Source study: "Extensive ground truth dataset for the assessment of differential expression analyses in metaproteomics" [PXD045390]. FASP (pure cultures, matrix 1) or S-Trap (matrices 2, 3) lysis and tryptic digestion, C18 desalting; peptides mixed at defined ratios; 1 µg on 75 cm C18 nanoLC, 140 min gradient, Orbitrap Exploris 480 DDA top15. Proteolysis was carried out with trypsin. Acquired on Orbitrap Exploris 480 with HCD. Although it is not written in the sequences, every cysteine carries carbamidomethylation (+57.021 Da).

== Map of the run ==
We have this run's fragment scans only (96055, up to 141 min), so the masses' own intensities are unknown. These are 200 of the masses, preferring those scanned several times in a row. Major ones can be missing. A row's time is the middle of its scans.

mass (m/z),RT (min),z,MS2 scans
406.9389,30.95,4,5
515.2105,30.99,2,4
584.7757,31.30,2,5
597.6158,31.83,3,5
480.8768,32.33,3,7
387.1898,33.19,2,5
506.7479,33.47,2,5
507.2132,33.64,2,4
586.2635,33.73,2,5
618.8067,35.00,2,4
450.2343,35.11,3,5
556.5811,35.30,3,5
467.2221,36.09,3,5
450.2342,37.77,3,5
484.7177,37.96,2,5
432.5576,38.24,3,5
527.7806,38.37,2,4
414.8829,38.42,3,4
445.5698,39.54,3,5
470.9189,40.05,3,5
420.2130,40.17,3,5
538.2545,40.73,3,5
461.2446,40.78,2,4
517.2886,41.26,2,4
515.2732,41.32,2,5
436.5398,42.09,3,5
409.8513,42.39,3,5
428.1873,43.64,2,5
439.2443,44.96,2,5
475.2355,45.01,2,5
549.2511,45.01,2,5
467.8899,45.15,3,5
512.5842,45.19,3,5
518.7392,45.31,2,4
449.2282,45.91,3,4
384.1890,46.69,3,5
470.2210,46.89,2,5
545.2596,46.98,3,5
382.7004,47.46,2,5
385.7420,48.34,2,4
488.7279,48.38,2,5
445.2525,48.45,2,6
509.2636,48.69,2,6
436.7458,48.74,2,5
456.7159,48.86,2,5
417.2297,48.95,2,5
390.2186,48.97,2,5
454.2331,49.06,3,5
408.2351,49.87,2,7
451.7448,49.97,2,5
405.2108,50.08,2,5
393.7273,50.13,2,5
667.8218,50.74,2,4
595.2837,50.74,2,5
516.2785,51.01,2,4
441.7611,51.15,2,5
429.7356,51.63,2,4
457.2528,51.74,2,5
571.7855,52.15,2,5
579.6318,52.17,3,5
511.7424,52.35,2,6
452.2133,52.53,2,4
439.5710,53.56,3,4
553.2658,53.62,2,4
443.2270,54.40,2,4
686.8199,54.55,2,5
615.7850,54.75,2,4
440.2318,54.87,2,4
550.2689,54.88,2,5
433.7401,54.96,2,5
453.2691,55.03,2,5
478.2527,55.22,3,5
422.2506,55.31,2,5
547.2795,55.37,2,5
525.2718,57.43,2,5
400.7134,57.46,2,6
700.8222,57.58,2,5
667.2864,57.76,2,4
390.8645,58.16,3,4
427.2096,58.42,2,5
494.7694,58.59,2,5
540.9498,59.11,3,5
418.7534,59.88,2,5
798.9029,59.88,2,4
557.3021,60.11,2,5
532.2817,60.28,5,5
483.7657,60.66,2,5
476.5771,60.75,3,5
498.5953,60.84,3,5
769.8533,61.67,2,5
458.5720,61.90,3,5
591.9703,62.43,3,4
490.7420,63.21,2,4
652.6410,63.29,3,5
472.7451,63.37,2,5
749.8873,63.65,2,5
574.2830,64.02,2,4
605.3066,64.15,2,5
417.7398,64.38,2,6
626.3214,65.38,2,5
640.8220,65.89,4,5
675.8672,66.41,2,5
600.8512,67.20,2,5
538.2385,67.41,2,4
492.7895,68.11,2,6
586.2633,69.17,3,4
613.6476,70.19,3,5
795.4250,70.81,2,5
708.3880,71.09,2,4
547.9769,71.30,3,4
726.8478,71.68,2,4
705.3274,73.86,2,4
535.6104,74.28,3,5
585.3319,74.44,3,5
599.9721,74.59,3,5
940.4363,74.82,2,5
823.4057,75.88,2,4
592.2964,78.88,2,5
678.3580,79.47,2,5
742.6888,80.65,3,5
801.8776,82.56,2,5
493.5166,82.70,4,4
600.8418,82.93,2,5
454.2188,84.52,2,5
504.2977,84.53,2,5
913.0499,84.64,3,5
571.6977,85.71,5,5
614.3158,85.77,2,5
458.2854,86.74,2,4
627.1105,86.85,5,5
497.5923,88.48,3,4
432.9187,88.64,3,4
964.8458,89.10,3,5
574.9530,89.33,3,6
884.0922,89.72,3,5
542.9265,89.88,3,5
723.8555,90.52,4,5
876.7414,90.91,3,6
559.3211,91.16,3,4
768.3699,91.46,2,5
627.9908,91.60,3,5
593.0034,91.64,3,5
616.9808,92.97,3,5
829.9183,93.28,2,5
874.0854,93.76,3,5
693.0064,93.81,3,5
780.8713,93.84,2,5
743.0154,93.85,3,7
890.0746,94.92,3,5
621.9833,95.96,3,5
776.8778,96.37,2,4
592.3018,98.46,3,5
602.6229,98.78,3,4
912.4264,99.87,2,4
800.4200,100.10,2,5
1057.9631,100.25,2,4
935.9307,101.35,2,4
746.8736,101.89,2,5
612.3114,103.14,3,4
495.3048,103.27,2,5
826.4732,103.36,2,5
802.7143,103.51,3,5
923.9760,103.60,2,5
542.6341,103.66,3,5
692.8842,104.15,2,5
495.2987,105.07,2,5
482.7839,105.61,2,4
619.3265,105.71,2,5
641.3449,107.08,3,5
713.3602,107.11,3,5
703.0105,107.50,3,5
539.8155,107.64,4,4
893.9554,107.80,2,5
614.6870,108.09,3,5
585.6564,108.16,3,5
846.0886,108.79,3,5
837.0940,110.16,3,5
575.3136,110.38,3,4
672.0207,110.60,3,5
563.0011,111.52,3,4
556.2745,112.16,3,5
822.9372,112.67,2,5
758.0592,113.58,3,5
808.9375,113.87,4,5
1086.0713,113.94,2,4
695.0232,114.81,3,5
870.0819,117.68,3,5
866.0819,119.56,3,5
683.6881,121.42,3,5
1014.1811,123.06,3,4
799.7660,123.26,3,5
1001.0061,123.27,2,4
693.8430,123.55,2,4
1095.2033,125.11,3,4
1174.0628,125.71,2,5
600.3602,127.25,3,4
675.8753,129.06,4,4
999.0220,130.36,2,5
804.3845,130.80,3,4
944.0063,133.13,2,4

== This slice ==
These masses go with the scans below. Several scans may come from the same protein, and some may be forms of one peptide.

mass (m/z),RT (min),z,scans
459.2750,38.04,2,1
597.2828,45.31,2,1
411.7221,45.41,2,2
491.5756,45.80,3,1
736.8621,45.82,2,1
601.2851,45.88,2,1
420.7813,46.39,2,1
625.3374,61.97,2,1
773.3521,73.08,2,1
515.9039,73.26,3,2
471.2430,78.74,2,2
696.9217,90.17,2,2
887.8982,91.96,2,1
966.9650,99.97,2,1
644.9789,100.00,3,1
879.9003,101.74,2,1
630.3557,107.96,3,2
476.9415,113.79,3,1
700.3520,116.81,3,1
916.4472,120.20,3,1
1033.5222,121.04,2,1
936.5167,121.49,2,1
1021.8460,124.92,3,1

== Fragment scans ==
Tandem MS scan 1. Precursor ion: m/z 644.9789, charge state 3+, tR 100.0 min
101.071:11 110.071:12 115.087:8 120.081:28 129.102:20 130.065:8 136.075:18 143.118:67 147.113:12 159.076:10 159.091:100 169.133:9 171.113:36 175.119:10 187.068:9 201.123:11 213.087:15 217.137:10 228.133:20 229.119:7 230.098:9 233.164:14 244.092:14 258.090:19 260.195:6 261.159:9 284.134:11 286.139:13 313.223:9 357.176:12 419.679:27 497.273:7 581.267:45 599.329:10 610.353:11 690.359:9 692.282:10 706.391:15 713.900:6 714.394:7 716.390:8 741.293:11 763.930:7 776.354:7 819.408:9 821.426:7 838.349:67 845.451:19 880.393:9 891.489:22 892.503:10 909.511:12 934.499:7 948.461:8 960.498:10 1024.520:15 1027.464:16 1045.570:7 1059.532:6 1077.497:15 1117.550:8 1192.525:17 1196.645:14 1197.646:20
Ranked matches:
  LPAGLSAPTTWPCPAEHQ, strong
From: Pentapeptide repeat protein (RL1369, Q1MJJ4, Rhizobium johnstonii)
What each peak is:
* 101.07 = imm. Q
* 110.07 = imm. H
* 159.09 = imm. W
* 284.13 = y_2
* 357.18 = internal SAPT
* 419.68 = y_7^2+
* 497.27 = internal PAGLSA
* 581.27 = y_5
* 610.35 = b_7
* 692.28 = internal PCPAEH
* 741.29 = y_6
* 838.35 = y_7
* 891.49 = b_10-18
* 909.51 = b_10

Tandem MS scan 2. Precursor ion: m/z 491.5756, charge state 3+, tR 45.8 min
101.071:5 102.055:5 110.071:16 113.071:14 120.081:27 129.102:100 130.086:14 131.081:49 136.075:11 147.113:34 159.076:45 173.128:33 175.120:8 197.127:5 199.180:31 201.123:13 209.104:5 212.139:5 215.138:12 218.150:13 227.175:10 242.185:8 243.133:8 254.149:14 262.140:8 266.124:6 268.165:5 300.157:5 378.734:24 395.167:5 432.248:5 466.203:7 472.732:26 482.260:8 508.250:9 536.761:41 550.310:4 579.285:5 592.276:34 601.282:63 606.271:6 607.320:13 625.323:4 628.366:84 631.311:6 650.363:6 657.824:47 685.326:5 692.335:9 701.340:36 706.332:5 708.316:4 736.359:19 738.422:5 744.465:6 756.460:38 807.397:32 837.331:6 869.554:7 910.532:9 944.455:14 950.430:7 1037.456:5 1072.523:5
Ranked matches:
  ASLEGAHAEGANFAK, very strong
From: Pentapeptide repeat protein (RL1369, Q1MJJ4, Rhizobium johnstonii)
What each peak is:
* 102.06 = imm. E
* 110.07 = imm. H
* 120.08 = imm. F
* 129.10 = y_1-18
* 130.09 = y_1-17
* 131.08 = a_2
* 147.11 = y_1
* 159.08 = b_2
* 201.12 = y_2-17
* 209.10 = internal AH
* 215.14 = internal LE-28
* 218.15 = y_2
* 243.13 = internal LE
* 254.15 = b_3-18
* 266.12 = internal GAH
* 300.16 = internal LEG
* 395.17 = internal EGAH
* 472.73 = y_9^2+
* 508.25 = y_10^2+
* 536.76 = y_11^2+
* 592.28 = y_12-18^2+
* 601.28 = y_12^2+
* 607.32 = y_6
* 657.82 = y_13^2+
* 692.34 = y_14-18^2+
* 701.34 = y_14^2+
* 736.36 = y_7
* 807.40 = y_8
* 944.46 = y_9
* 1072.52 = y_11

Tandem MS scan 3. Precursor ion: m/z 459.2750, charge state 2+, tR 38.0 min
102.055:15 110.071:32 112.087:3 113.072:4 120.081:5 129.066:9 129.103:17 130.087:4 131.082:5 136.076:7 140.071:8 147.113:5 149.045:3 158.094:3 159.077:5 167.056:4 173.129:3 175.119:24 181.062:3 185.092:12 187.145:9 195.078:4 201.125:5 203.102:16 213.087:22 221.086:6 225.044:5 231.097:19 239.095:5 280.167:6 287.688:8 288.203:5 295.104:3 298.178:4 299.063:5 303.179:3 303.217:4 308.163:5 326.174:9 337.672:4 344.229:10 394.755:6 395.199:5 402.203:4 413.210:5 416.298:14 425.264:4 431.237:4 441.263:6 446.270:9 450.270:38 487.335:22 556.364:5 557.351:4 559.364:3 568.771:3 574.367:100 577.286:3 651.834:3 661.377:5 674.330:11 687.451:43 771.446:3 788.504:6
Ranked matches:
  ETISALRK, very strong
From: Elongation factor 4 (lepA, Q1MMQ8, Rhizobium johnstonii)
What each peak is:
* 102.06 = a_1
* 112.09 = imm. R-17
* 129.10 = y_1-18
* 130.09 = y_1-17
* 131.08 = internal SA-28
* 147.11 = y_1
* 159.08 = internal SA
* 173.13 = internal IS-28
* 201.13 = internal IS
* 203.10 = a_2
* 213.09 = b_2-18
* 231.10 = b_2
* 287.69 = y_5^2+
* 303.22 = y_2
* 326.17 = b_3-18
* 344.23 = y_6^2+
* 394.76 = y_7^2+
* 413.21 = b_4-18
* 416.30 = y_3
* 450.27 = prec-18^2+
* 487.34 = y_4
* 556.36 = y_5-18
* 574.37 = y_5
* 687.45 = y_6
* 771.45 = b_7
* 788.50 = y_7

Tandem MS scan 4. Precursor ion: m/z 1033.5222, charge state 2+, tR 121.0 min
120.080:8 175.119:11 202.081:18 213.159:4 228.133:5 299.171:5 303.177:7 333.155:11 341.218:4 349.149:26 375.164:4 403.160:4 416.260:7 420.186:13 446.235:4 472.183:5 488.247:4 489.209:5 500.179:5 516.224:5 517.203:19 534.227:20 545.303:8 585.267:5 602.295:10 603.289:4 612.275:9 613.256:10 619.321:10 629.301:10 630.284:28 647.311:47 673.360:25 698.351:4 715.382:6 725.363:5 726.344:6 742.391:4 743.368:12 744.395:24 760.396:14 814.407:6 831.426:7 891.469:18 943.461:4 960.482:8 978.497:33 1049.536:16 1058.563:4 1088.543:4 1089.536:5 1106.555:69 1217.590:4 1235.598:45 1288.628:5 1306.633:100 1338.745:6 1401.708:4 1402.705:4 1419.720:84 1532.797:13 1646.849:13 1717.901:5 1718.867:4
Ranked matches:
  SNFANIIAEGASFAGAELQR, very strong
From: Pentapeptide repeat protein (RL1369, Q1MJJ4, Rhizobium johnstonii)
What each peak is:
* 120.08 = imm. F
* 175.12 = y_1
* 202.08 = b_2
* 228.13 = internal NI
* 299.17 = internal ANI
* 303.18 = y_2
* 333.16 = internal NFA
* 341.22 = internal NII
* 349.15 = b_3
* 403.16 = b_4-17
* 416.26 = y_3
* 420.19 = b_4
* 446.24 = internal FANI
* 516.22 = b_5-18
* 517.20 = b_5-17
* 534.23 = b_5
* 545.30 = y_4
* 619.32 = a_6
* 629.30 = b_6-18
* 630.28 = b_6-17
* 647.31 = b_6
* 673.36 = y_6
* 742.39 = b_7-18
* 743.37 = b_7-17
* 744.40 = y_7
* 760.40 = b_7
* 814.41 = b_8-17
* 831.43 = b_8
* 891.47 = y_8
* 960.48 = b_9
* 978.50 = y_9
* 1049.54 = y_10
* 1088.54 = b_11
* 1089.54 = y_11-17
* 1106.56 = y_11
* 1217.59 = y_12-18
* 1235.60 = y_12
* 1288.63 = y_13-18
* 1306.63 = y_13
* 1401.71 = y_14-18
* 1402.71 = y_14-18 isotope
* 1419.72 = y_14
* 1532.80 = y_15
* 1646.85 = y_16

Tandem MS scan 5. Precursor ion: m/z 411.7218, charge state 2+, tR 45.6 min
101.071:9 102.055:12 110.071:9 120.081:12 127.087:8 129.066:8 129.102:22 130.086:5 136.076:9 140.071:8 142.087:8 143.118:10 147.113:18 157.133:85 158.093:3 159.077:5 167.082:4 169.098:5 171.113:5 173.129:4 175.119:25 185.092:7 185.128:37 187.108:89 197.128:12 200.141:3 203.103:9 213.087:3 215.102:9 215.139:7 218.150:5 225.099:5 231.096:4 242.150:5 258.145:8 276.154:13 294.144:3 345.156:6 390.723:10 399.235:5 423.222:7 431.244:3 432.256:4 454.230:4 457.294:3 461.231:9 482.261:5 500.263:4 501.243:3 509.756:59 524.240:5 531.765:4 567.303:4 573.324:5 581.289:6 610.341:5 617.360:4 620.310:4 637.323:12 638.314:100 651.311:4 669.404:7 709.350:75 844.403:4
Ranked matches:
  LAGASFEK, very strong
From: Pentapeptide repeat protein (RL1369, Q1MJJ4, Rhizobium johnstonii)
What each peak is:
* 101.07 = internal AG-28
* 102.06 = imm. E
* 120.08 = imm. F
* 129.07 = internal AG
* 129.10 = y_1-18
* 130.09 = y_1-17
* 147.11 = y_1
* 157.13 = a_2
* 159.08 = internal AS
* 185.13 = b_2
* 242.15 = b_3
* 258.15 = y_2-18
* 276.15 = y_2
* 423.22 = y_3
* 581.29 = y_5
* 620.31 = y_6-18
* 638.31 = y_6
* 709.35 = y_7

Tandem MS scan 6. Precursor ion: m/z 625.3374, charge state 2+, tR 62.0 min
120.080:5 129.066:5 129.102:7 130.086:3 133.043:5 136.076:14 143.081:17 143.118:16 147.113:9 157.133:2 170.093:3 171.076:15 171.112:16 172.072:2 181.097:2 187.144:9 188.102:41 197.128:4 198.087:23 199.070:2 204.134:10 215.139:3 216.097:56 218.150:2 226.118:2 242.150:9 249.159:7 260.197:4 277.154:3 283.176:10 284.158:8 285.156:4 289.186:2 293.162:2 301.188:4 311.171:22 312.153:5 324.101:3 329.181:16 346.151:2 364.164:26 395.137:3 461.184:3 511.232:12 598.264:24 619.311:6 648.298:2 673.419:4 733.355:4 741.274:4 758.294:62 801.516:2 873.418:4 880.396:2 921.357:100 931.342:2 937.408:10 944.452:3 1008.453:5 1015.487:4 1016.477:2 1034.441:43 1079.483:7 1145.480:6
Ranked matches:
  ADFDKAVLTAAK, strong
From: Pentapeptide repeat protein (RL1369, Q1MJJ4, Rhizobium johnstonii)
What each peak is:
* 120.08 = imm. F
* 129.10 = y_1-18
* 130.09 = y_1-17
* 147.11 = y_1
* 218.15 = y_2
* 289.19 = y_3
* 648.30 = b_6
* 673.42 = y_7
* 801.52 = y_8
Probably co-isolated: NTLYCSFCGK/2 at m/z 625.27, with y_2 204.13, b_2 216.10, b_3 329.18, y_3 364.16, y_4 511.23, y_5 598.26, y_6 758.29, y_7 921.36, y_8 1034.44

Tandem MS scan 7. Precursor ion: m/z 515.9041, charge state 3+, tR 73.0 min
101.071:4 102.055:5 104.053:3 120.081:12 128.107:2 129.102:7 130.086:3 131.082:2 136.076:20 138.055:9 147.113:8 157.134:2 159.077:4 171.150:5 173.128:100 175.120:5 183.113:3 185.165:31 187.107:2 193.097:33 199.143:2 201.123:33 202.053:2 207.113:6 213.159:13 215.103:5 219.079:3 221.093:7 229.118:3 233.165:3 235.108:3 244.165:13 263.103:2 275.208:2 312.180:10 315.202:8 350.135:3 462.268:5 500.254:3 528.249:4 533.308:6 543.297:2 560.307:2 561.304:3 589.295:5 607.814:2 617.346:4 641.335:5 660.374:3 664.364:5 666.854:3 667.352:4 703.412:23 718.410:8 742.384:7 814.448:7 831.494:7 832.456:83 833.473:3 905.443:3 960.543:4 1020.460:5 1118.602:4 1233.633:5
Ranked matches:
  GYASFDYTLTDHR, very strong
From: Elongation factor 4 (lepA, Q1MMQ8, Rhizobium johnstonii)
What each peak is:
* 120.08 = imm. F
* 136.08 = imm. Y
* 175.12 = y_1
* 193.10 = a_2
* 221.09 = b_2
* 312.18 = y_2
* 528.25 = y_4
* 641.34 = y_5
* 742.38 = y_6
* 905.44 = y_7
* 1020.46 = y_8
Probably co-isolated: TVEGLAFAPK/2 at m/z 516.79, with y_1 147.11, b_2 201.12, y_2 244.17, y_3 315.20, y_4 462.27, y_5 533.31, y_7 703.41, y_8 832.46

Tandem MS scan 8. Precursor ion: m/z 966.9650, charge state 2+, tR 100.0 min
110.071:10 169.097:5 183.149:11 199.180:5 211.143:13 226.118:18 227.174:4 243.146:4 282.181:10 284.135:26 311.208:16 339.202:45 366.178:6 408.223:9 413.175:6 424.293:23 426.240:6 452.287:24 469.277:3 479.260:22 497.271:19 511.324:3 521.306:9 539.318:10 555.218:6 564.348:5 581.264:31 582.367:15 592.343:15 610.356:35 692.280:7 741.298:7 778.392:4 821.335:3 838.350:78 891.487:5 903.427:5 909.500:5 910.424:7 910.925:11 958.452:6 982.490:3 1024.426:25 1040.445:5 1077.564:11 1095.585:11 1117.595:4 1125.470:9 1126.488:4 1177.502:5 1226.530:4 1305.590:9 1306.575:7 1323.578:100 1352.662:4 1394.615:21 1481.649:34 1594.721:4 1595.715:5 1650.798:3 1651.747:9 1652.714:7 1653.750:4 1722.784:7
Same neutral mass as scan 1, at another charge and at about the same time. Shared peaks include that scan's b_7, b_10, y_2, y_5, y_6 and y_7.
Ranked matches:
  LPAGLSAPTTWPCPAEHQ, very strong
From: Pentapeptide repeat protein (RL1369, Q1MJJ4, Rhizobium johnstonii)
What each peak is:
* 110.07 = imm. H
* 169.10 = internal PA
* 183.15 = a_2
* 211.14 = b_2
* 226.12 = internal PAG
* 282.18 = b_3
* 284.14 = y_2
* 311.21 = a_4
* 339.20 = b_4
* 413.18 = y_3
* 424.29 = a_5
* 452.29 = b_5
* 497.27 = internal PAGLSA
* 511.32 = a_6
* 521.31 = b_6-18
* 539.32 = b_6
* 581.26 = y_5
* 592.34 = b_7-18
* 610.36 = b_7
* 692.28 = internal PCPAEH
* 741.30 = y_6
* 821.34 = y_7-17
* 838.35 = y_7
* 891.49 = b_10-18
* 909.50 = b_10
* 910.42 = y_17^2+
* 910.93 = y_17^2+ isotope
* 958.45 = prec-17^2+
* 1024.43 = y_8
* 1077.56 = b_11-18
* 1095.59 = b_11
* 1125.47 = y_9
* 1226.53 = y_10
* 1323.58 = y_11
* 1352.66 = b_13
* 1394.62 = y_12
* 1481.65 = y_13
* 1594.72 = y_14
* 1595.72 = y_14 isotope
* 1651.75 = y_15
* 1722.78 = y_16

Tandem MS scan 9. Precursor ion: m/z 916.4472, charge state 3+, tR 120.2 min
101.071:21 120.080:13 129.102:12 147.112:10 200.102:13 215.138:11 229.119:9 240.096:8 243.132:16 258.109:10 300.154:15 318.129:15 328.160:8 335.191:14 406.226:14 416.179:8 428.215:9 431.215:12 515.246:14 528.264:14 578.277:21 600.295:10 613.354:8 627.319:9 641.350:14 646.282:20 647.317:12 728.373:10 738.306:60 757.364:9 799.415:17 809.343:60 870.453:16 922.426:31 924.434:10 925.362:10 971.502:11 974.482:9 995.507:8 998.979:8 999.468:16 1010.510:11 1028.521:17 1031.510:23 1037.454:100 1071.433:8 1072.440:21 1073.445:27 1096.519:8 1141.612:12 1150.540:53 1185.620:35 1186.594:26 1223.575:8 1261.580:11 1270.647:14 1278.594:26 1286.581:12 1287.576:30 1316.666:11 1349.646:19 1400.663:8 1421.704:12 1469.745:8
Ranked matches:
  IEGLDLSAATGLEQAQIDLACGDASTK, very strong
From: Pentapeptide repeat protein (RL1369, Q1MJJ4, Rhizobium johnstonii)
What each peak is:
* 101.07 = imm. Q
* 129.10 = y_1-18
* 147.11 = y_1
* 200.10 = internal QA
* 215.14 = a_2
* 229.12 = internal LD
* 240.10 = internal EQ-18
* 243.13 = b_2
* 258.11 = internal EQ
* 300.15 = b_3
* 328.16 = internal QAQ
* 335.19 = y_3
* 406.23 = y_4
* 428.22 = internal GLEQ
* 528.26 = b_5
* 578.28 = y_6
* 613.35 = a_6
* 641.35 = b_6
* 728.37 = b_7
* 738.31 = y_7
* 799.42 = b_8
* 809.34 = y_8
* 870.45 = b_9
* 922.43 = y_9
* 971.50 = b_10
* 1010.51 = b_11-18
* 1028.52 = b_11
* 1037.45 = y_10
* 1141.61 = b_12
* 1150.54 = y_11
* 1261.58 = y_12-17
* 1270.65 = b_13
* 1278.59 = y_12
* 1469.75 = b_15

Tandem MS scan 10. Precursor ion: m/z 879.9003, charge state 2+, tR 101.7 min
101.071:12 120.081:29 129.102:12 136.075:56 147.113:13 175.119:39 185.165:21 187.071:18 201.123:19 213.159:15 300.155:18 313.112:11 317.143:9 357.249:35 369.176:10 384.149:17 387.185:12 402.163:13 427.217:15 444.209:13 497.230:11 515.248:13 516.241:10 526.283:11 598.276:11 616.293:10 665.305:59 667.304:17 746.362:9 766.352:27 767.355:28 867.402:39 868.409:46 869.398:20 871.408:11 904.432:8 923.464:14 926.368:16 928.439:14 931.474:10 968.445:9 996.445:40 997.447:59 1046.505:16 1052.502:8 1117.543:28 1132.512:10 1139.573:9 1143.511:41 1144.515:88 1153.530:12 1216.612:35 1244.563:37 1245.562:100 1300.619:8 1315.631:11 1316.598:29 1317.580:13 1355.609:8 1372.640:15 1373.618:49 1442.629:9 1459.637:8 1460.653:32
Ranked matches:
  ADLSGATFETTPMFDR, very strong
From: Pentapeptide repeat protein (RL1369, Q1MJJ4, Rhizobium johnstonii)
What each peak is:
* 120.08 = imm. F
* 175.12 = y_1
* 187.07 = b_2
* 300.16 = b_3
* 317.14 = internal SGAT
* 369.18 = b_4-18
* 387.19 = b_4
* 444.21 = b_5
* 497.23 = b_6-18
* 515.25 = b_6
* 598.28 = b_7-18
* 616.29 = b_7
* 665.31 = y_5
* 766.35 = y_6
* 867.40 = y_7
* 996.45 = y_8
* 1143.51 = y_9
* 1244.56 = y_10
* 1355.61 = y_12-17
* 1442.63 = y_13-17
* 1459.64 = y_13

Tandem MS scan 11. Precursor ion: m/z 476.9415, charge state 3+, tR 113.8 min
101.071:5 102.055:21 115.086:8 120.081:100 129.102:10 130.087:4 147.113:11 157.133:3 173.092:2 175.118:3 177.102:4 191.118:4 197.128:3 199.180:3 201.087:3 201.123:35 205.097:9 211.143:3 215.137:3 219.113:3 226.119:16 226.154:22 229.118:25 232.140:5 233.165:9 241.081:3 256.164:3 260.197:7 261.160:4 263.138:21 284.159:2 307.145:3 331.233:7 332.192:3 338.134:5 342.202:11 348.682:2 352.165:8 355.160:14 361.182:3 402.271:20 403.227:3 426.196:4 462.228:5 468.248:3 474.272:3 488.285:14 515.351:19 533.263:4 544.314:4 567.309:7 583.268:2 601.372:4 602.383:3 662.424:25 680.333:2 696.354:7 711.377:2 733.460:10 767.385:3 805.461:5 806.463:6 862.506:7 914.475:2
Ranked matches:
  VEIPQEAFIAALK, very strong
From: Elongation factor 4 (lepA, Q1MMQ8, Rhizobium johnstonii)
What each peak is:
* 101.07 = imm. Q
* 102.06 = imm. E
* 120.08 = imm. F
* 129.10 = y_1-18
* 130.09 = y_1-17
* 147.11 = y_1
* 173.09 = internal EA-28
* 191.12 = internal AF-28
* 201.09 = internal EA
* 201.12 = a_2
* 211.14 = internal IP
* 219.11 = internal AF
* 226.12 = internal PQ
* 229.12 = b_2
* 233.17 = internal FI-28
* 256.16 = internal IAA
* 260.20 = y_2
* 261.16 = internal FI
* 331.23 = y_3
* 342.20 = b_3
* 355.16 = internal PQE
* 402.27 = y_4
* 426.20 = internal PQEA
* 468.25 = internal EIPQ
* 515.35 = y_5
* 544.31 = y_10^2+
* 567.31 = b_5
* 662.42 = y_6
* 696.35 = b_6
* 733.46 = y_7
* 767.39 = b_7
* 862.51 = y_8

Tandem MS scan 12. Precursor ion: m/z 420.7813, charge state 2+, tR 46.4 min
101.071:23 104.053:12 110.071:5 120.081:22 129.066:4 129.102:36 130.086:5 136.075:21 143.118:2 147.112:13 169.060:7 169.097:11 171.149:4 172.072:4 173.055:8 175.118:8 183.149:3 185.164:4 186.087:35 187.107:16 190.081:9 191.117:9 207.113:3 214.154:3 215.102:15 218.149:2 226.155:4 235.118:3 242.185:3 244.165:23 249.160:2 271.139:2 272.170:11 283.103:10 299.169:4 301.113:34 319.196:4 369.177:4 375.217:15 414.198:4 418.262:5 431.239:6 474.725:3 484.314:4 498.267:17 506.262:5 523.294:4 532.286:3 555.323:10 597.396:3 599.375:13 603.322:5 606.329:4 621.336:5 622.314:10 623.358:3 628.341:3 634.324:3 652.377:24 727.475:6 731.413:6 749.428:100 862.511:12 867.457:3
Ranked matches:
  LKELIPK, strong
From: Elongation factor 4 (lepA, Q1MMQ8, Rhizobium johnstonii)
What each peak is:
* 129.10 = y_1-18
* 130.09 = y_1-17
* 147.11 = y_1
* 226.16 = y_2-18
* 242.19 = b_2
* 244.17 = y_2
* 484.31 = b_4
* 597.40 = b_5
* 599.38 = y_5
* 727.48 = y_6
Probably co-isolated: VDGQLPPHVTAK/3 at m/z 421.23, with b_2 215.10, y_2 218.15, y_3 319.20, y_4 418.26, y_5 555.32, y_6 652.38, y_7 749.43, y_8 862.51

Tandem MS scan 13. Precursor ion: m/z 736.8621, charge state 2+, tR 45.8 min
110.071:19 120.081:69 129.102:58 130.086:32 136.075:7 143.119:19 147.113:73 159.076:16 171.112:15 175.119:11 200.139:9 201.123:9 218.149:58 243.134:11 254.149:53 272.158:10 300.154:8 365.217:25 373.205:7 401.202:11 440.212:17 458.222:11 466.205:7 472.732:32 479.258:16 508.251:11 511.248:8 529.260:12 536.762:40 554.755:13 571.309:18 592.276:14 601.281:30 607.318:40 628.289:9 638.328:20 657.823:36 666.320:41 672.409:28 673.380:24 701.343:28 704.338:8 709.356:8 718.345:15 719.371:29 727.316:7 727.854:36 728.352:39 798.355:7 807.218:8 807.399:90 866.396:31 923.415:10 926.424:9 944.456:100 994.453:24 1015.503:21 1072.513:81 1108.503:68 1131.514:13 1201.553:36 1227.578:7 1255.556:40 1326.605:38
Same neutral mass as scan 2, at another charge and at about the same time. The peaks in common include scan 2's y_9, y_9^2+, y_10^2+, y_11, y_11^2+, y_12^2+, y_13^2+ and y_14^2+.
Ranked matches:
  ASLEGAHAEGANFAK, very strong
From: Pentapeptide repeat protein (RL1369, Q1MJJ4, Rhizobium johnstonii)
What each peak is:
* 110.07 = imm. H
* 120.08 = imm. F
* 129.10 = y_1-18
* 130.09 = y_1-17
* 147.11 = y_1
* 159.08 = b_2
* 200.14 = y_2-18
* 201.12 = y_2-17
* 218.15 = y_2
* 243.13 = internal LE
* 254.15 = b_3-18
* 272.16 = b_3
* 300.15 = internal LEG
* 365.22 = y_3
* 373.21 = a_4
* 401.20 = b_4
* 440.21 = b_5-18
* 458.22 = b_5
* 472.73 = y_9^2+
* 479.26 = y_4
* 508.25 = y_10^2+
* 511.25 = b_6-18
* 529.26 = b_6
* 536.76 = y_11^2+
* 554.76 = b_12^2+
* 592.28 = y_12-18^2+
* 601.28 = y_12^2+
* 607.32 = y_6
* 628.29 = b_13^2+
* 638.33 = a_7
* 657.82 = y_13^2+
* 666.32 = b_7
* 701.34 = y_14^2+
* 718.35 = y_7-18
* 727.85 = prec-18^2+
* 728.35 = prec-17^2+
* 807.40 = y_8
* 866.40 = b_9
* 923.42 = b_10
* 944.46 = y_9
* 994.45 = b_11
* 1015.50 = y_10
* 1072.51 = y_11
* 1108.50 = b_12
* 1201.55 = y_12
* 1227.58 = a_13
* 1255.56 = b_13
* 1326.61 = b_14

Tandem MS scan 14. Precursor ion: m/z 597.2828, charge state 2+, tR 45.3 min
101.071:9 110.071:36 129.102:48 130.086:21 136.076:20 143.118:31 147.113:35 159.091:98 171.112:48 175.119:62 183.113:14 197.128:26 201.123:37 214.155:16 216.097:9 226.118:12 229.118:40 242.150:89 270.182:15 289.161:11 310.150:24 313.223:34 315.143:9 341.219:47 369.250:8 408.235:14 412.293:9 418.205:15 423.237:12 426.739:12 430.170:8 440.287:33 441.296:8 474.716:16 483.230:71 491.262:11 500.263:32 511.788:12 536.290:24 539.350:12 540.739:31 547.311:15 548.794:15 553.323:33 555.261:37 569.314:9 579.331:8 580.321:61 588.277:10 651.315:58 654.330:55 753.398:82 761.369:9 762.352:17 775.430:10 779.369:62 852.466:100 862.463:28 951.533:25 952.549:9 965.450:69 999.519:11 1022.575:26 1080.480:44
Ranked matches:
  LDWQDCTKK, very strong
From: Pentapeptide repeat protein (RL1369, Q1MJJ4, Rhizobium johnstonii)
What each peak is:
* 101.07 = imm. Q
* 129.10 = y_1-18
* 130.09 = y_1-17
* 147.11 = y_1
* 159.09 = imm. W
* 201.12 = a_2
* 229.12 = b_2
* 430.17 = internal DWQ
* 474.72 = y_7-17^2+
* 483.23 = y_7^2+
* 536.29 = y_4
* 540.74 = y_8^2+
* 588.28 = prec-18^2+
* 651.32 = y_5
* 761.37 = y_6-18
* 762.35 = y_6-17
* 779.37 = y_6
* 965.45 = y_7
* 1080.48 = y_8
Probably co-isolated: VAAVVVVHENR/2 at m/z 596.84, with b_2 171.11, y_1 175.12, b_3 242.15, y_2 289.16, b_4 341.22, y_3 418.21, b_5 440.29, y_4 555.26, y_5 654.33, y_6 753.40, y_7 852.47, y_8 951.53, y_9 1022.58

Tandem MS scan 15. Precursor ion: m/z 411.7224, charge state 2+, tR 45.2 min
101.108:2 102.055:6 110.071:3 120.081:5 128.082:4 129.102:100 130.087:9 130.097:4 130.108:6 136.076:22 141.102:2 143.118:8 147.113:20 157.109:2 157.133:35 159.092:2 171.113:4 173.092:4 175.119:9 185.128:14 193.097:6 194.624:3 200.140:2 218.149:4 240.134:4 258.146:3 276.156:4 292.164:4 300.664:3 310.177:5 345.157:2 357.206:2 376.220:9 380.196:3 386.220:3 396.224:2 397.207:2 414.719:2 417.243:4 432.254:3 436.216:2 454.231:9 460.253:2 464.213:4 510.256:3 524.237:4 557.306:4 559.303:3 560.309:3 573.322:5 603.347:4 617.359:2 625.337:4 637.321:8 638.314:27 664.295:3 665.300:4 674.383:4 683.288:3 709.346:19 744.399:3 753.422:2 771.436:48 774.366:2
The same precursor as scan 5 and at about the same time. The peaks in common include scan 5's b_2, y_1, y_2, y_6 and y_7.
Ranked matches:
  LAGASFEK, moderate
From: Pentapeptide repeat protein (RL1369, Q1MJJ4, Rhizobium johnstonii), if the peptide is right
What each peak is:
* 101.11 = imm. K
* 102.06 = imm. E
* 120.08 = imm. F
* 129.10 = y_1-18
* 130.09 = y_1-17
* 147.11 = y_1
* 157.13 = a_2
* 185.13 = b_2
* 258.15 = y_2-18
* 276.16 = y_2
* 510.26 = y_4
* 638.31 = y_6
* 709.35 = y_7
Probably co-isolated: IGYKPAGGISAAK/3 at m/z 411.57, with b_2 171.11, y_2 218.15, y_4 376.22, y_7 603.35, y_8 674.38, b_8 744.40, y_9 771.44

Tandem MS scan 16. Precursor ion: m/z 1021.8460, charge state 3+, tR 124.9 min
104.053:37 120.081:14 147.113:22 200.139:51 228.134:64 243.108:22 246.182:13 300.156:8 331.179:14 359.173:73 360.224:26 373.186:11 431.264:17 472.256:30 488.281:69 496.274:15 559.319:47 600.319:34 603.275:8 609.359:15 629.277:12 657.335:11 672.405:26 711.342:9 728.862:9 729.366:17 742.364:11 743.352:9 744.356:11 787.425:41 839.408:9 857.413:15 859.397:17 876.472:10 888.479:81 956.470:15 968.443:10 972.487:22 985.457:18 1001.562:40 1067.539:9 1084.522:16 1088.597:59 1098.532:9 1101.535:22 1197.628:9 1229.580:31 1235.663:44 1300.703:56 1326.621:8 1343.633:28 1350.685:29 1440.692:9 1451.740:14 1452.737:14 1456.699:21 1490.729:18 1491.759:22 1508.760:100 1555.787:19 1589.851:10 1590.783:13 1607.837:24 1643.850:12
Ranked matches:
  NLMLQGSDLEGANLVGTDFSLTDLAGANVK, very strong
From: Pentapeptide repeat protein (RL1369, Q1MJJ4, Rhizobium johnstonii)
What each peak is:
* 104.05 = imm. M
* 120.08 = imm. F
* 147.11 = y_1
* 200.14 = a_2
* 228.13 = b_2
* 243.11 = internal GAN
* 246.18 = y_2
* 331.18 = a_3
* 359.17 = b_3
* 360.22 = y_3
* 431.26 = y_4
* 472.26 = b_4
* 488.28 = y_5
* 559.32 = y_6
* 600.32 = b_5
* 657.34 = b_6
* 672.41 = y_7
* 787.43 = y_8
* 859.40 = b_8
* 888.48 = y_9
* 972.49 = b_9
* 1001.56 = y_10
* 1088.60 = y_11
* 1101.54 = b_10
* 1229.58 = b_12
* 1235.66 = y_12
* 1326.62 = b_13-17
* 1343.63 = b_13
* 1350.69 = y_13
* 1451.74 = y_14
* 1452.74 = y_14 isotope
* 1456.70 = b_14
* 1490.73 = y_15-18
* 1491.76 = y_15-17
* 1508.76 = y_15
* 1555.79 = b_15
* 1590.78 = y_16-17
* 1607.84 = y_16
Probably co-isolated: LDAVDDLPDLVVSLGSAGSAK/2 at m/z 1021.54, with b_3 300.16, b_6 629.28, b_7 742.36, y_14 1300.70, y_17 1643.85

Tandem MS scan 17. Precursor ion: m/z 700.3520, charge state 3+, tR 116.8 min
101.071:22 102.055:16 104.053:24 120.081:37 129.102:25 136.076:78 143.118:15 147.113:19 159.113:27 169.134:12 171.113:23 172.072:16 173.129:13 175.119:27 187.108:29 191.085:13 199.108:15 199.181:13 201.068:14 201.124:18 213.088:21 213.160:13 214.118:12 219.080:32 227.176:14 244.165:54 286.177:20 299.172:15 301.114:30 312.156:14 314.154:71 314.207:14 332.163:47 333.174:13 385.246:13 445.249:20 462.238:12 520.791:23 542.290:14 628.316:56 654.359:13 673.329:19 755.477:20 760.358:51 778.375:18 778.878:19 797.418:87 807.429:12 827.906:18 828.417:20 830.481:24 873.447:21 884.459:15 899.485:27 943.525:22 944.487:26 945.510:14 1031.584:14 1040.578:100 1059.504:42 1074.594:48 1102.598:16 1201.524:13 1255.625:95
Ranked matches:
  MSILVNGEPVDALSMMVHR, very strong
From: Elongation factor 4 (lepA, Q1MMQ8, Rhizobium johnstonii)
What each peak is:
* 102.06 = imm. E
* 104.05 = imm. M
* 175.12 = y_1
* 191.09 = a_2
* 201.07 = b_2-18
* 219.08 = b_2
* 301.11 = internal NGE
* 312.16 = internal PVD
* 314.15 = b_3-18
* 314.21 = internal SIL
* 332.16 = b_3
* 445.25 = b_4
* 542.29 = y_4
* 628.32 = y_11^2+
* 673.33 = y_5
* 760.36 = y_6
* 778.38 = y_14^2+
* 778.88 = y_14^2+ isotope
* 827.91 = y_15^2+
* 873.45 = y_7
* 884.46 = y_16^2+
* 944.49 = y_8
* 1059.50 = y_9
* 1255.63 = y_11

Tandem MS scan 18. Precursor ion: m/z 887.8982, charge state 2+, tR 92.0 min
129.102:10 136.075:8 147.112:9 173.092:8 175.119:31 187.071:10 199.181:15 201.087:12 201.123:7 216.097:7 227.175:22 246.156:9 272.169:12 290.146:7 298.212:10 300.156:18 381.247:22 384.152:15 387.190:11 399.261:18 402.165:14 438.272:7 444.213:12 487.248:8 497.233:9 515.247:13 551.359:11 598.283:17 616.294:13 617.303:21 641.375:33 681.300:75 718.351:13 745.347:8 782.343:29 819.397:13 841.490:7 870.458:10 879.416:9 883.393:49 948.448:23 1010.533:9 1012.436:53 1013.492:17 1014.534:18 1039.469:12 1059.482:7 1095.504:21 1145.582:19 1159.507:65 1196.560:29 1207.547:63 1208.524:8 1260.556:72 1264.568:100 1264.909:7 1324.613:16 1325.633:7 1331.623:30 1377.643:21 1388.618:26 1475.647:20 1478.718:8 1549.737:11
Compared with scan 10, the neutral mass is about 16.00 Da heavier. Recurring here: that scan's b_2, b_3, b_4, b_5, b_6, b_7 and y_1. Shifted by that mass: that scan's y_5 to 681.30, y_6 to 782.34, y_7 to 883.39, y_8 to 1012.44, y_9 to 1159.51.
Ranked matches:
  ADLSGATFETTPM[Oxidation]FDR, very strong
From: Pentapeptide repeat protein (RL1369, Q1MJJ4, Rhizobium johnstonii)
What each peak is:
* 173.09 = internal AT
* 175.12 = y_1
* 187.07 = b_2
* 201.12 = internal LS
* 216.10 = internal SGA
* 290.15 = y_2
* 300.16 = b_3
* 387.19 = b_4
* 444.21 = b_5
* 487.25 = a_6
* 497.23 = b_6-18
* 515.25 = b_6
* 598.28 = b_7-18
* 616.29 = b_7
* 617.30 = y_5-64
* 681.30 = y_5
* 718.35 = y_6-64
* 745.35 = b_8-18
* 782.34 = y_6
* 819.40 = y_7-64
* 883.39 = y_7
* 948.45 = y_8-64
* 1012.44 = y_8
* 1095.50 = y_9-64
* 1159.51 = y_9
* 1196.56 = y_10-64
* 1260.56 = y_10
* 1324.61 = y_12-64
* 1388.62 = y_12
* 1475.65 = y_13

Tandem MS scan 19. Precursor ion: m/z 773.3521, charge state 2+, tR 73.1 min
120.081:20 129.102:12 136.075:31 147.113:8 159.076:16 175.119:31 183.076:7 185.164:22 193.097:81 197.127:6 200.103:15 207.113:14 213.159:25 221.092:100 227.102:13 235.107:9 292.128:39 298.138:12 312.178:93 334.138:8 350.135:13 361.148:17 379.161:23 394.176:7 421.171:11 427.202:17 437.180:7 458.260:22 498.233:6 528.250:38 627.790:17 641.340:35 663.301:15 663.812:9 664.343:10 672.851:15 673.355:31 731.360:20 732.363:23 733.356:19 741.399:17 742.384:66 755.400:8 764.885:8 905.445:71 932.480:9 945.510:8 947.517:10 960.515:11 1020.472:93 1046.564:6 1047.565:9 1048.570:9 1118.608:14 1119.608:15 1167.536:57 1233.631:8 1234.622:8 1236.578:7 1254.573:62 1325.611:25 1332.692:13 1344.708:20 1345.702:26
The same neutral mass as scan 7, in a different charge state and at about the same time. Recurring here: that scan's b_2, y_1, y_2, y_4, y_5, y_6, y_7 and y_8.
Ranked matches:
  GYASFDYTLTDHR, very strong
From: Elongation factor 4 (lepA, Q1MMQ8, Rhizobium johnstonii)
What each peak is:
* 120.08 = imm. F
* 136.08 = imm. Y
* 159.08 = internal AS
* 175.12 = y_1
* 193.10 = a_2
* 207.11 = internal YA-28
* 221.09 = b_2
* 235.11 = internal YA
* 292.13 = b_3
* 312.18 = y_2
* 350.14 = internal SFD
* 361.15 = b_4-18
* 379.16 = b_4
* 421.17 = internal ASFD
* 427.20 = y_3
* 528.25 = y_4
* 627.79 = y_10^2+
* 641.34 = y_5
* 742.38 = y_6
* 905.45 = y_7
* 1020.47 = y_8
* 1167.54 = y_9
* 1254.57 = y_10
* 1325.61 = y_11

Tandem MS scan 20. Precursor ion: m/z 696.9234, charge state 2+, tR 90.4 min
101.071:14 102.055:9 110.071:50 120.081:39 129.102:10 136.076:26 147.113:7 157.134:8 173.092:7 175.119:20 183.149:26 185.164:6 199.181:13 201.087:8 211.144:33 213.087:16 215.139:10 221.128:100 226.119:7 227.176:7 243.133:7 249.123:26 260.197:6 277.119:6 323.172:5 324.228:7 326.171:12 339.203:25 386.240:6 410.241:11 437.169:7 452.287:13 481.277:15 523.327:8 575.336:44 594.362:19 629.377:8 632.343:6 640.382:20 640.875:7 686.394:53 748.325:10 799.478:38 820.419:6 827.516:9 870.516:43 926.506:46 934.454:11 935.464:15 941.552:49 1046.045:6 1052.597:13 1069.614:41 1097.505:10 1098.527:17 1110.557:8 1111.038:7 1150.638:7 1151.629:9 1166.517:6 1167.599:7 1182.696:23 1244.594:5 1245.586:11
Ranked matches:
  IPIQAAIGGNVIAR, very strong
From: Elongation factor 4 (lepA, Q1MMQ8, Rhizobium johnstonii)
What each peak is:
* 101.07 = imm. Q
* 175.12 = y_1
* 183.15 = a_2
* 211.14 = b_2
* 324.23 = b_3
* 339.20 = internal PIQ
* 410.24 = internal PIQA
* 452.29 = b_4
* 481.28 = internal PIQAA
* 523.33 = b_5
* 594.36 = b_6
* 629.38 = y_6
* 640.38 = y_13^2+
* 686.39 = y_7
* 799.48 = y_8
* 870.52 = y_9
* 941.55 = y_10
* 1069.61 = y_11
* 1182.70 = y_12

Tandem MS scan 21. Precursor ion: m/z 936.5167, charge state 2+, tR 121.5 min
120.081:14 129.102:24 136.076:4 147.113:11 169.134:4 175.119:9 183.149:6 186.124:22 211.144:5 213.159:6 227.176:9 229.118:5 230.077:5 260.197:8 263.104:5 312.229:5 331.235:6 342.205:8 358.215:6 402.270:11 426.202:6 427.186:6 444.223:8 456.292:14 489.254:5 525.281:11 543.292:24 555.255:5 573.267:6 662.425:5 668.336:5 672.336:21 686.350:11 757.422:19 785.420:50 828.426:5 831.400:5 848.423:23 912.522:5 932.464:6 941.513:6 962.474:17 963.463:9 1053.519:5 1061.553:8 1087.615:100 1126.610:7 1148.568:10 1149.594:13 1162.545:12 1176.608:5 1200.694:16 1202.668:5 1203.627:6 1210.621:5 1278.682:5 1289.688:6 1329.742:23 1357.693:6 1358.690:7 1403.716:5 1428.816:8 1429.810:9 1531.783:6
Against scan 11, this peptide measures about 443.22 Da heavier. Shared peaks include that scan's y_1, y_2, y_3, y_4 and y_6. Moved by the same mass: scan 11's b_2 to 672.34 (b_6 here), b_3 to 785.42 (b_7 here), b_7 to 1210.62 (b_11 here).
Ranked matches:
  [Gln->pyro-Glu]-QFGKVEIPQEAFIAALK, very strong
From: Elongation factor 4 (lepA, Q1MMQ8, Rhizobium johnstonii)
What each peak is:
* 120.08 = imm. F
* 129.10 = y_1-18
* 147.11 = y_1
* 183.15 = internal IP-28
* 186.12 = internal GK
* 211.14 = internal IP
* 229.12 = internal VE
* 260.20 = y_2
* 331.24 = y_3
* 342.21 = internal VEI
* 402.27 = y_4
* 426.20 = internal PQEA
* 444.22 = b_4
* 525.28 = b_5-18
* 543.29 = b_5
* 573.27 = internal PQEAF
* 662.43 = y_6
* 672.34 = b_6
* 686.35 = internal PQEAFI
* 757.42 = a_7
* 785.42 = b_7
* 1087.62 = y_10
* 1200.69 = y_11
* 1210.62 = b_11
* 1329.74 = y_12
* 1357.69 = b_12
* 1358.69 = b_12 isotope
* 1428.82 = y_13
* 1429.81 = y_13 isotope
Probably co-isolated: ILMMISDGAPVDDSTLSVNPGNYLER/3 at m/z 936.45, with y_1 175.12, b_2 227.18, b_3 358.22, b_4 489.25, y_7 848.42, b_9 932.46, y_8 962.47, y_10 1148.57

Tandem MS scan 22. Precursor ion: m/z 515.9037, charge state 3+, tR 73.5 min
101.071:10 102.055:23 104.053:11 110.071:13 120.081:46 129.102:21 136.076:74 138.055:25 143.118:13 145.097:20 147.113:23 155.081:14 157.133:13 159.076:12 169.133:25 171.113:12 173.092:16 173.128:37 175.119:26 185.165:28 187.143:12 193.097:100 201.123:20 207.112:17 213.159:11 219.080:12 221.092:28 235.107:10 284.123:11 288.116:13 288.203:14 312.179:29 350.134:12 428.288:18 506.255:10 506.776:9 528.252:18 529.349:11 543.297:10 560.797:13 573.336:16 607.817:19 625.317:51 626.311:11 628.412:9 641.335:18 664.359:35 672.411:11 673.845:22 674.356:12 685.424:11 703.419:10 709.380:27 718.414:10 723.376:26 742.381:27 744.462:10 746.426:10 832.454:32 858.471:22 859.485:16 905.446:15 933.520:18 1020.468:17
The same neutral mass as scan 19, in a different charge state and at about the same time. Shared peaks include scan 19's b_2, y_1, y_2, y_4, y_5, y_6, y_7 and y_8.
Ranked matches:
  GYASFDYTLTDHR, very strong
From: Elongation factor 4 (lepA, Q1MMQ8, Rhizobium johnstonii)
What each peak is:
* 110.07 = imm. H
* 120.08 = imm. F
* 136.08 = imm. Y
* 175.12 = y_1
* 193.10 = a_2
* 221.09 = b_2
* 312.18 = y_2
* 350.13 = internal SFD
* 528.25 = y_4
* 641.34 = y_5
* 742.38 = y_6
* 905.45 = y_7
* 1020.47 = y_8

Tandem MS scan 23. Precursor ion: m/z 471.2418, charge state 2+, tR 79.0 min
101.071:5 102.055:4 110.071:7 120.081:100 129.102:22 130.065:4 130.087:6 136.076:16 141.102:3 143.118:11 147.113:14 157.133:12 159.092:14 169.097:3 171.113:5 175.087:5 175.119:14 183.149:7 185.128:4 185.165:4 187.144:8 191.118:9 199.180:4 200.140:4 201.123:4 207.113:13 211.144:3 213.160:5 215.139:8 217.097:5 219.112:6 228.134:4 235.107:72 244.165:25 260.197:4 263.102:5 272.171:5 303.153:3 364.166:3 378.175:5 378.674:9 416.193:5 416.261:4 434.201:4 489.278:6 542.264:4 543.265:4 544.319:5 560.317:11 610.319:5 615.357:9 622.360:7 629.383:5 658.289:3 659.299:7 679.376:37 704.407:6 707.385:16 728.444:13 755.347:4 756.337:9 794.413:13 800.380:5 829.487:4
Ranked matches:
  FSFANLSR, strong
From: Pentapeptide repeat protein (RL1369, Q1MJJ4, Rhizobium johnstonii)
What each peak is:
* 120.08 = imm. F
* 175.12 = y_1
* 207.11 = a_2
* 217.10 = b_2-18
* 235.11 = b_2
* 364.17 = b_3-18
* 489.28 = y_4
* 560.32 = y_5
* 707.39 = y_6
* 794.41 = y_7

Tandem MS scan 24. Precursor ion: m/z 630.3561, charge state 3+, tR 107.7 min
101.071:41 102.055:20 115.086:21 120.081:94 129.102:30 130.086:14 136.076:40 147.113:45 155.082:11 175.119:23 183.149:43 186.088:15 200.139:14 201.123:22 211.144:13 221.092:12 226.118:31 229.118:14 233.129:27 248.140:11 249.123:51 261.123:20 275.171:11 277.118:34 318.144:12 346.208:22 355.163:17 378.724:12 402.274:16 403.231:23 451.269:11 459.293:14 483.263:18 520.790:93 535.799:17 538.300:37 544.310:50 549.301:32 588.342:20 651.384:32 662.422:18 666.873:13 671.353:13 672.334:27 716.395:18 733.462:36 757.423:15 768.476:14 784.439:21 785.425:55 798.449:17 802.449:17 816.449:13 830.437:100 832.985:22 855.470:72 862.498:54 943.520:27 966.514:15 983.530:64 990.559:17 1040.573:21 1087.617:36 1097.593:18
Relative to scan 21, the neutral mass is about 17.03 Da heavier. Shared peaks include scan 21's y_1, y_4, y_6 and y_10. Shifted by that mass: scan 21's b_7 to 802.45.
Ranked matches:
  QFGKVEIPQEAFIAALK, strong
From: Elongation factor 4 (lepA, Q1MMQ8, Rhizobium johnstonii)
What each peak is:
* 101.07 = a_1
* 102.06 = imm. E
* 120.08 = imm. F
* 129.10 = y_1-18
* 130.09 = y_1-17
* 147.11 = y_1
* 248.14 = a_2
* 355.16 = internal PQE
* 402.27 = y_4
* 403.23 = internal AFIA
* 535.80 = y_10-17^2+
* 544.31 = y_10^2+
* 662.42 = y_6
* 671.35 = b_6-18
* 672.33 = b_6-17
* 733.46 = y_7
* 784.44 = b_7-18
* 785.43 = b_7-17
* 798.45 = y_15-18^2+
* 802.45 = b_7
* 862.50 = y_8
* 990.56 = y_9
* 1087.62 = y_10
Probably co-isolated: FEQGFLSYLR/2 at m/z 630.32, with y_1 175.12, b_2 277.12, y_3 451.27, y_4 538.30, y_5 651.38, y_7 855.47, y_8 983.53

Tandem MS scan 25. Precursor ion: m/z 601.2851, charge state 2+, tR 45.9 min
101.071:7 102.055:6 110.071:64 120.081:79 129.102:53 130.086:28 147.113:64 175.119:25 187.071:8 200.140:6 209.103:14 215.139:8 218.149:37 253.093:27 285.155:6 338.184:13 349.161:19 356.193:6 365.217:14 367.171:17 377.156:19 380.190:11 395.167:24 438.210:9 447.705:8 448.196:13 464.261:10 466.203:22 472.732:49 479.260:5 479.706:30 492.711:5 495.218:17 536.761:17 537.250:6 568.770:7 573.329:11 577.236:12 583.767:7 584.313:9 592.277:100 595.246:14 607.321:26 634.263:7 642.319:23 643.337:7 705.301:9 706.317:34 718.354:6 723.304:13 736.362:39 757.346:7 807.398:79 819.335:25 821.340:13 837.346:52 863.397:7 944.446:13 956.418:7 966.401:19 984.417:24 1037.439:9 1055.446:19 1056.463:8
Against scan 2, this peptide measures about 271.15 Da lighter. Shared peaks include that scan's y_1, y_2, y_6, y_7, y_8, y_9^2+ and y_11^2+.
Ranked matches:
  EGAHAEGANFAK, very strong
From: Pentapeptide repeat protein (RL1369, Q1MJJ4, Rhizobium johnstonii)
What each peak is:
* 102.06 = a_1
* 110.07 = imm. H
* 120.08 = imm. F
* 129.10 = y_1-18
* 130.09 = y_1-17
* 147.11 = y_1
* 187.07 = b_2
* 200.14 = y_2-18
* 209.10 = internal AH
* 218.15 = y_2
* 365.22 = y_3
* 367.17 = a_4
* 377.16 = b_4-18
* 395.17 = b_4
* 438.21 = a_5
* 448.20 = b_5-18
* 466.20 = b_5
* 472.73 = y_9^2+
* 479.26 = y_4
* 492.71 = b_10^2+
* 536.76 = y_11^2+
* 577.24 = b_6-18
* 592.28 = prec-18^2+
* 595.25 = b_6
* 607.32 = y_6
* 634.26 = b_7-18
* 718.35 = y_7-18
* 723.30 = b_8
* 736.36 = y_7
* 807.40 = y_8
* 819.34 = b_9-18
* 837.35 = b_9
* 956.42 = a_10
* 966.40 = b_10-18
* 984.42 = b_10
* 1037.44 = b_11-18
* 1055.45 = b_11

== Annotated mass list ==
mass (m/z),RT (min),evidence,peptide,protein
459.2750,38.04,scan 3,ETISALRK,lepA
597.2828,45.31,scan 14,LDWQDCTKK,Pentapeptide repeat protein (Q1MJJ4)
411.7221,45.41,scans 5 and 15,LAGASFEK,Pentapeptide repeat protein (Q1MJJ4)
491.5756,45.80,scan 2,ASLEGAHAEGANFAK,Pentapeptide repeat protein (Q1MJJ4)
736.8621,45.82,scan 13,ASLEGAHAEGANFAK,Pentapeptide repeat protein (Q1MJJ4)
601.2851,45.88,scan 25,EGAHAEGANFAK,Pentapeptide repeat protein (Q1MJJ4)
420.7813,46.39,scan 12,LKELIPK,lepA
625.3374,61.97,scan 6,ADFDKAVLTAAK,Pentapeptide repeat protein (Q1MJJ4)
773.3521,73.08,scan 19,GYASFDYTLTDHR,lepA
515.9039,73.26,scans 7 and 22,GYASFDYTLTDHR,lepA
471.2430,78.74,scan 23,FSFANLSR,Pentapeptide repeat protein (Q1MJJ4)
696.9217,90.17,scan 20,IPIQAAIGGNVIAR,lepA
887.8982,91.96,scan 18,ADLSGATFETTPM[Oxidation]FDR,Pentapeptide repeat protein (Q1MJJ4)
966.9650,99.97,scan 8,LPAGLSAPTTWPCPAEHQ,Pentapeptide repeat protein (Q1MJJ4)
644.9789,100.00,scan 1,LPAGLSAPTTWPCPAEHQ,Pentapeptide repeat protein (Q1MJJ4)
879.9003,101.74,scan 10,ADLSGATFETTPMFDR,Pentapeptide repeat protein (Q1MJJ4)
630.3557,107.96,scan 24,QFGKVEIPQEAFIAALK,lepA
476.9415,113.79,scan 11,VEIPQEAFIAALK,lepA
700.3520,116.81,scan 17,MSILVNGEPVDALSMMVHR,lepA
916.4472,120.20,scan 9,IEGLDLSAATGLEQAQIDLACGDASTK,Pentapeptide repeat protein (Q1MJJ4)
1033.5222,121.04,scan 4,SNFANIIAEGASFAGAELQR,Pentapeptide repeat protein (Q1MJJ4)
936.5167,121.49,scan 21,[Gln->pyro-Glu]-QFGKVEIPQEAFIAALK,lepA
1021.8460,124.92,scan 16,NLMLQGSDLEGANLVGTDFSLTDLAGANVK,Pentapeptide repeat protein (Q1MJJ4)

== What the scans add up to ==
- Scans 1, 2, 4, 5, 6, 8, 9, 10, 13, 14, 16, 18, 23 and 25: 11 peptides of Pentapeptide repeat protein (RL1369, Q1MJJ4, Rhizobium johnstonii). These scans cover residues 36-74, 86-100, 106-125, 133-140, 146-181 and 189-233 of its 233 residues. Scan 15 may belong here too.
- Scans 3, 7, 11, 12, 17, 19, 20, 21, 22 and 24: 7 peptides of Elongation factor 4 (lepA, Q1MMQ8, Rhizobium johnstonii). These scans cover residues 477-489, 496-514, 528-534, 539-560 and 590-606 of its 610 residues.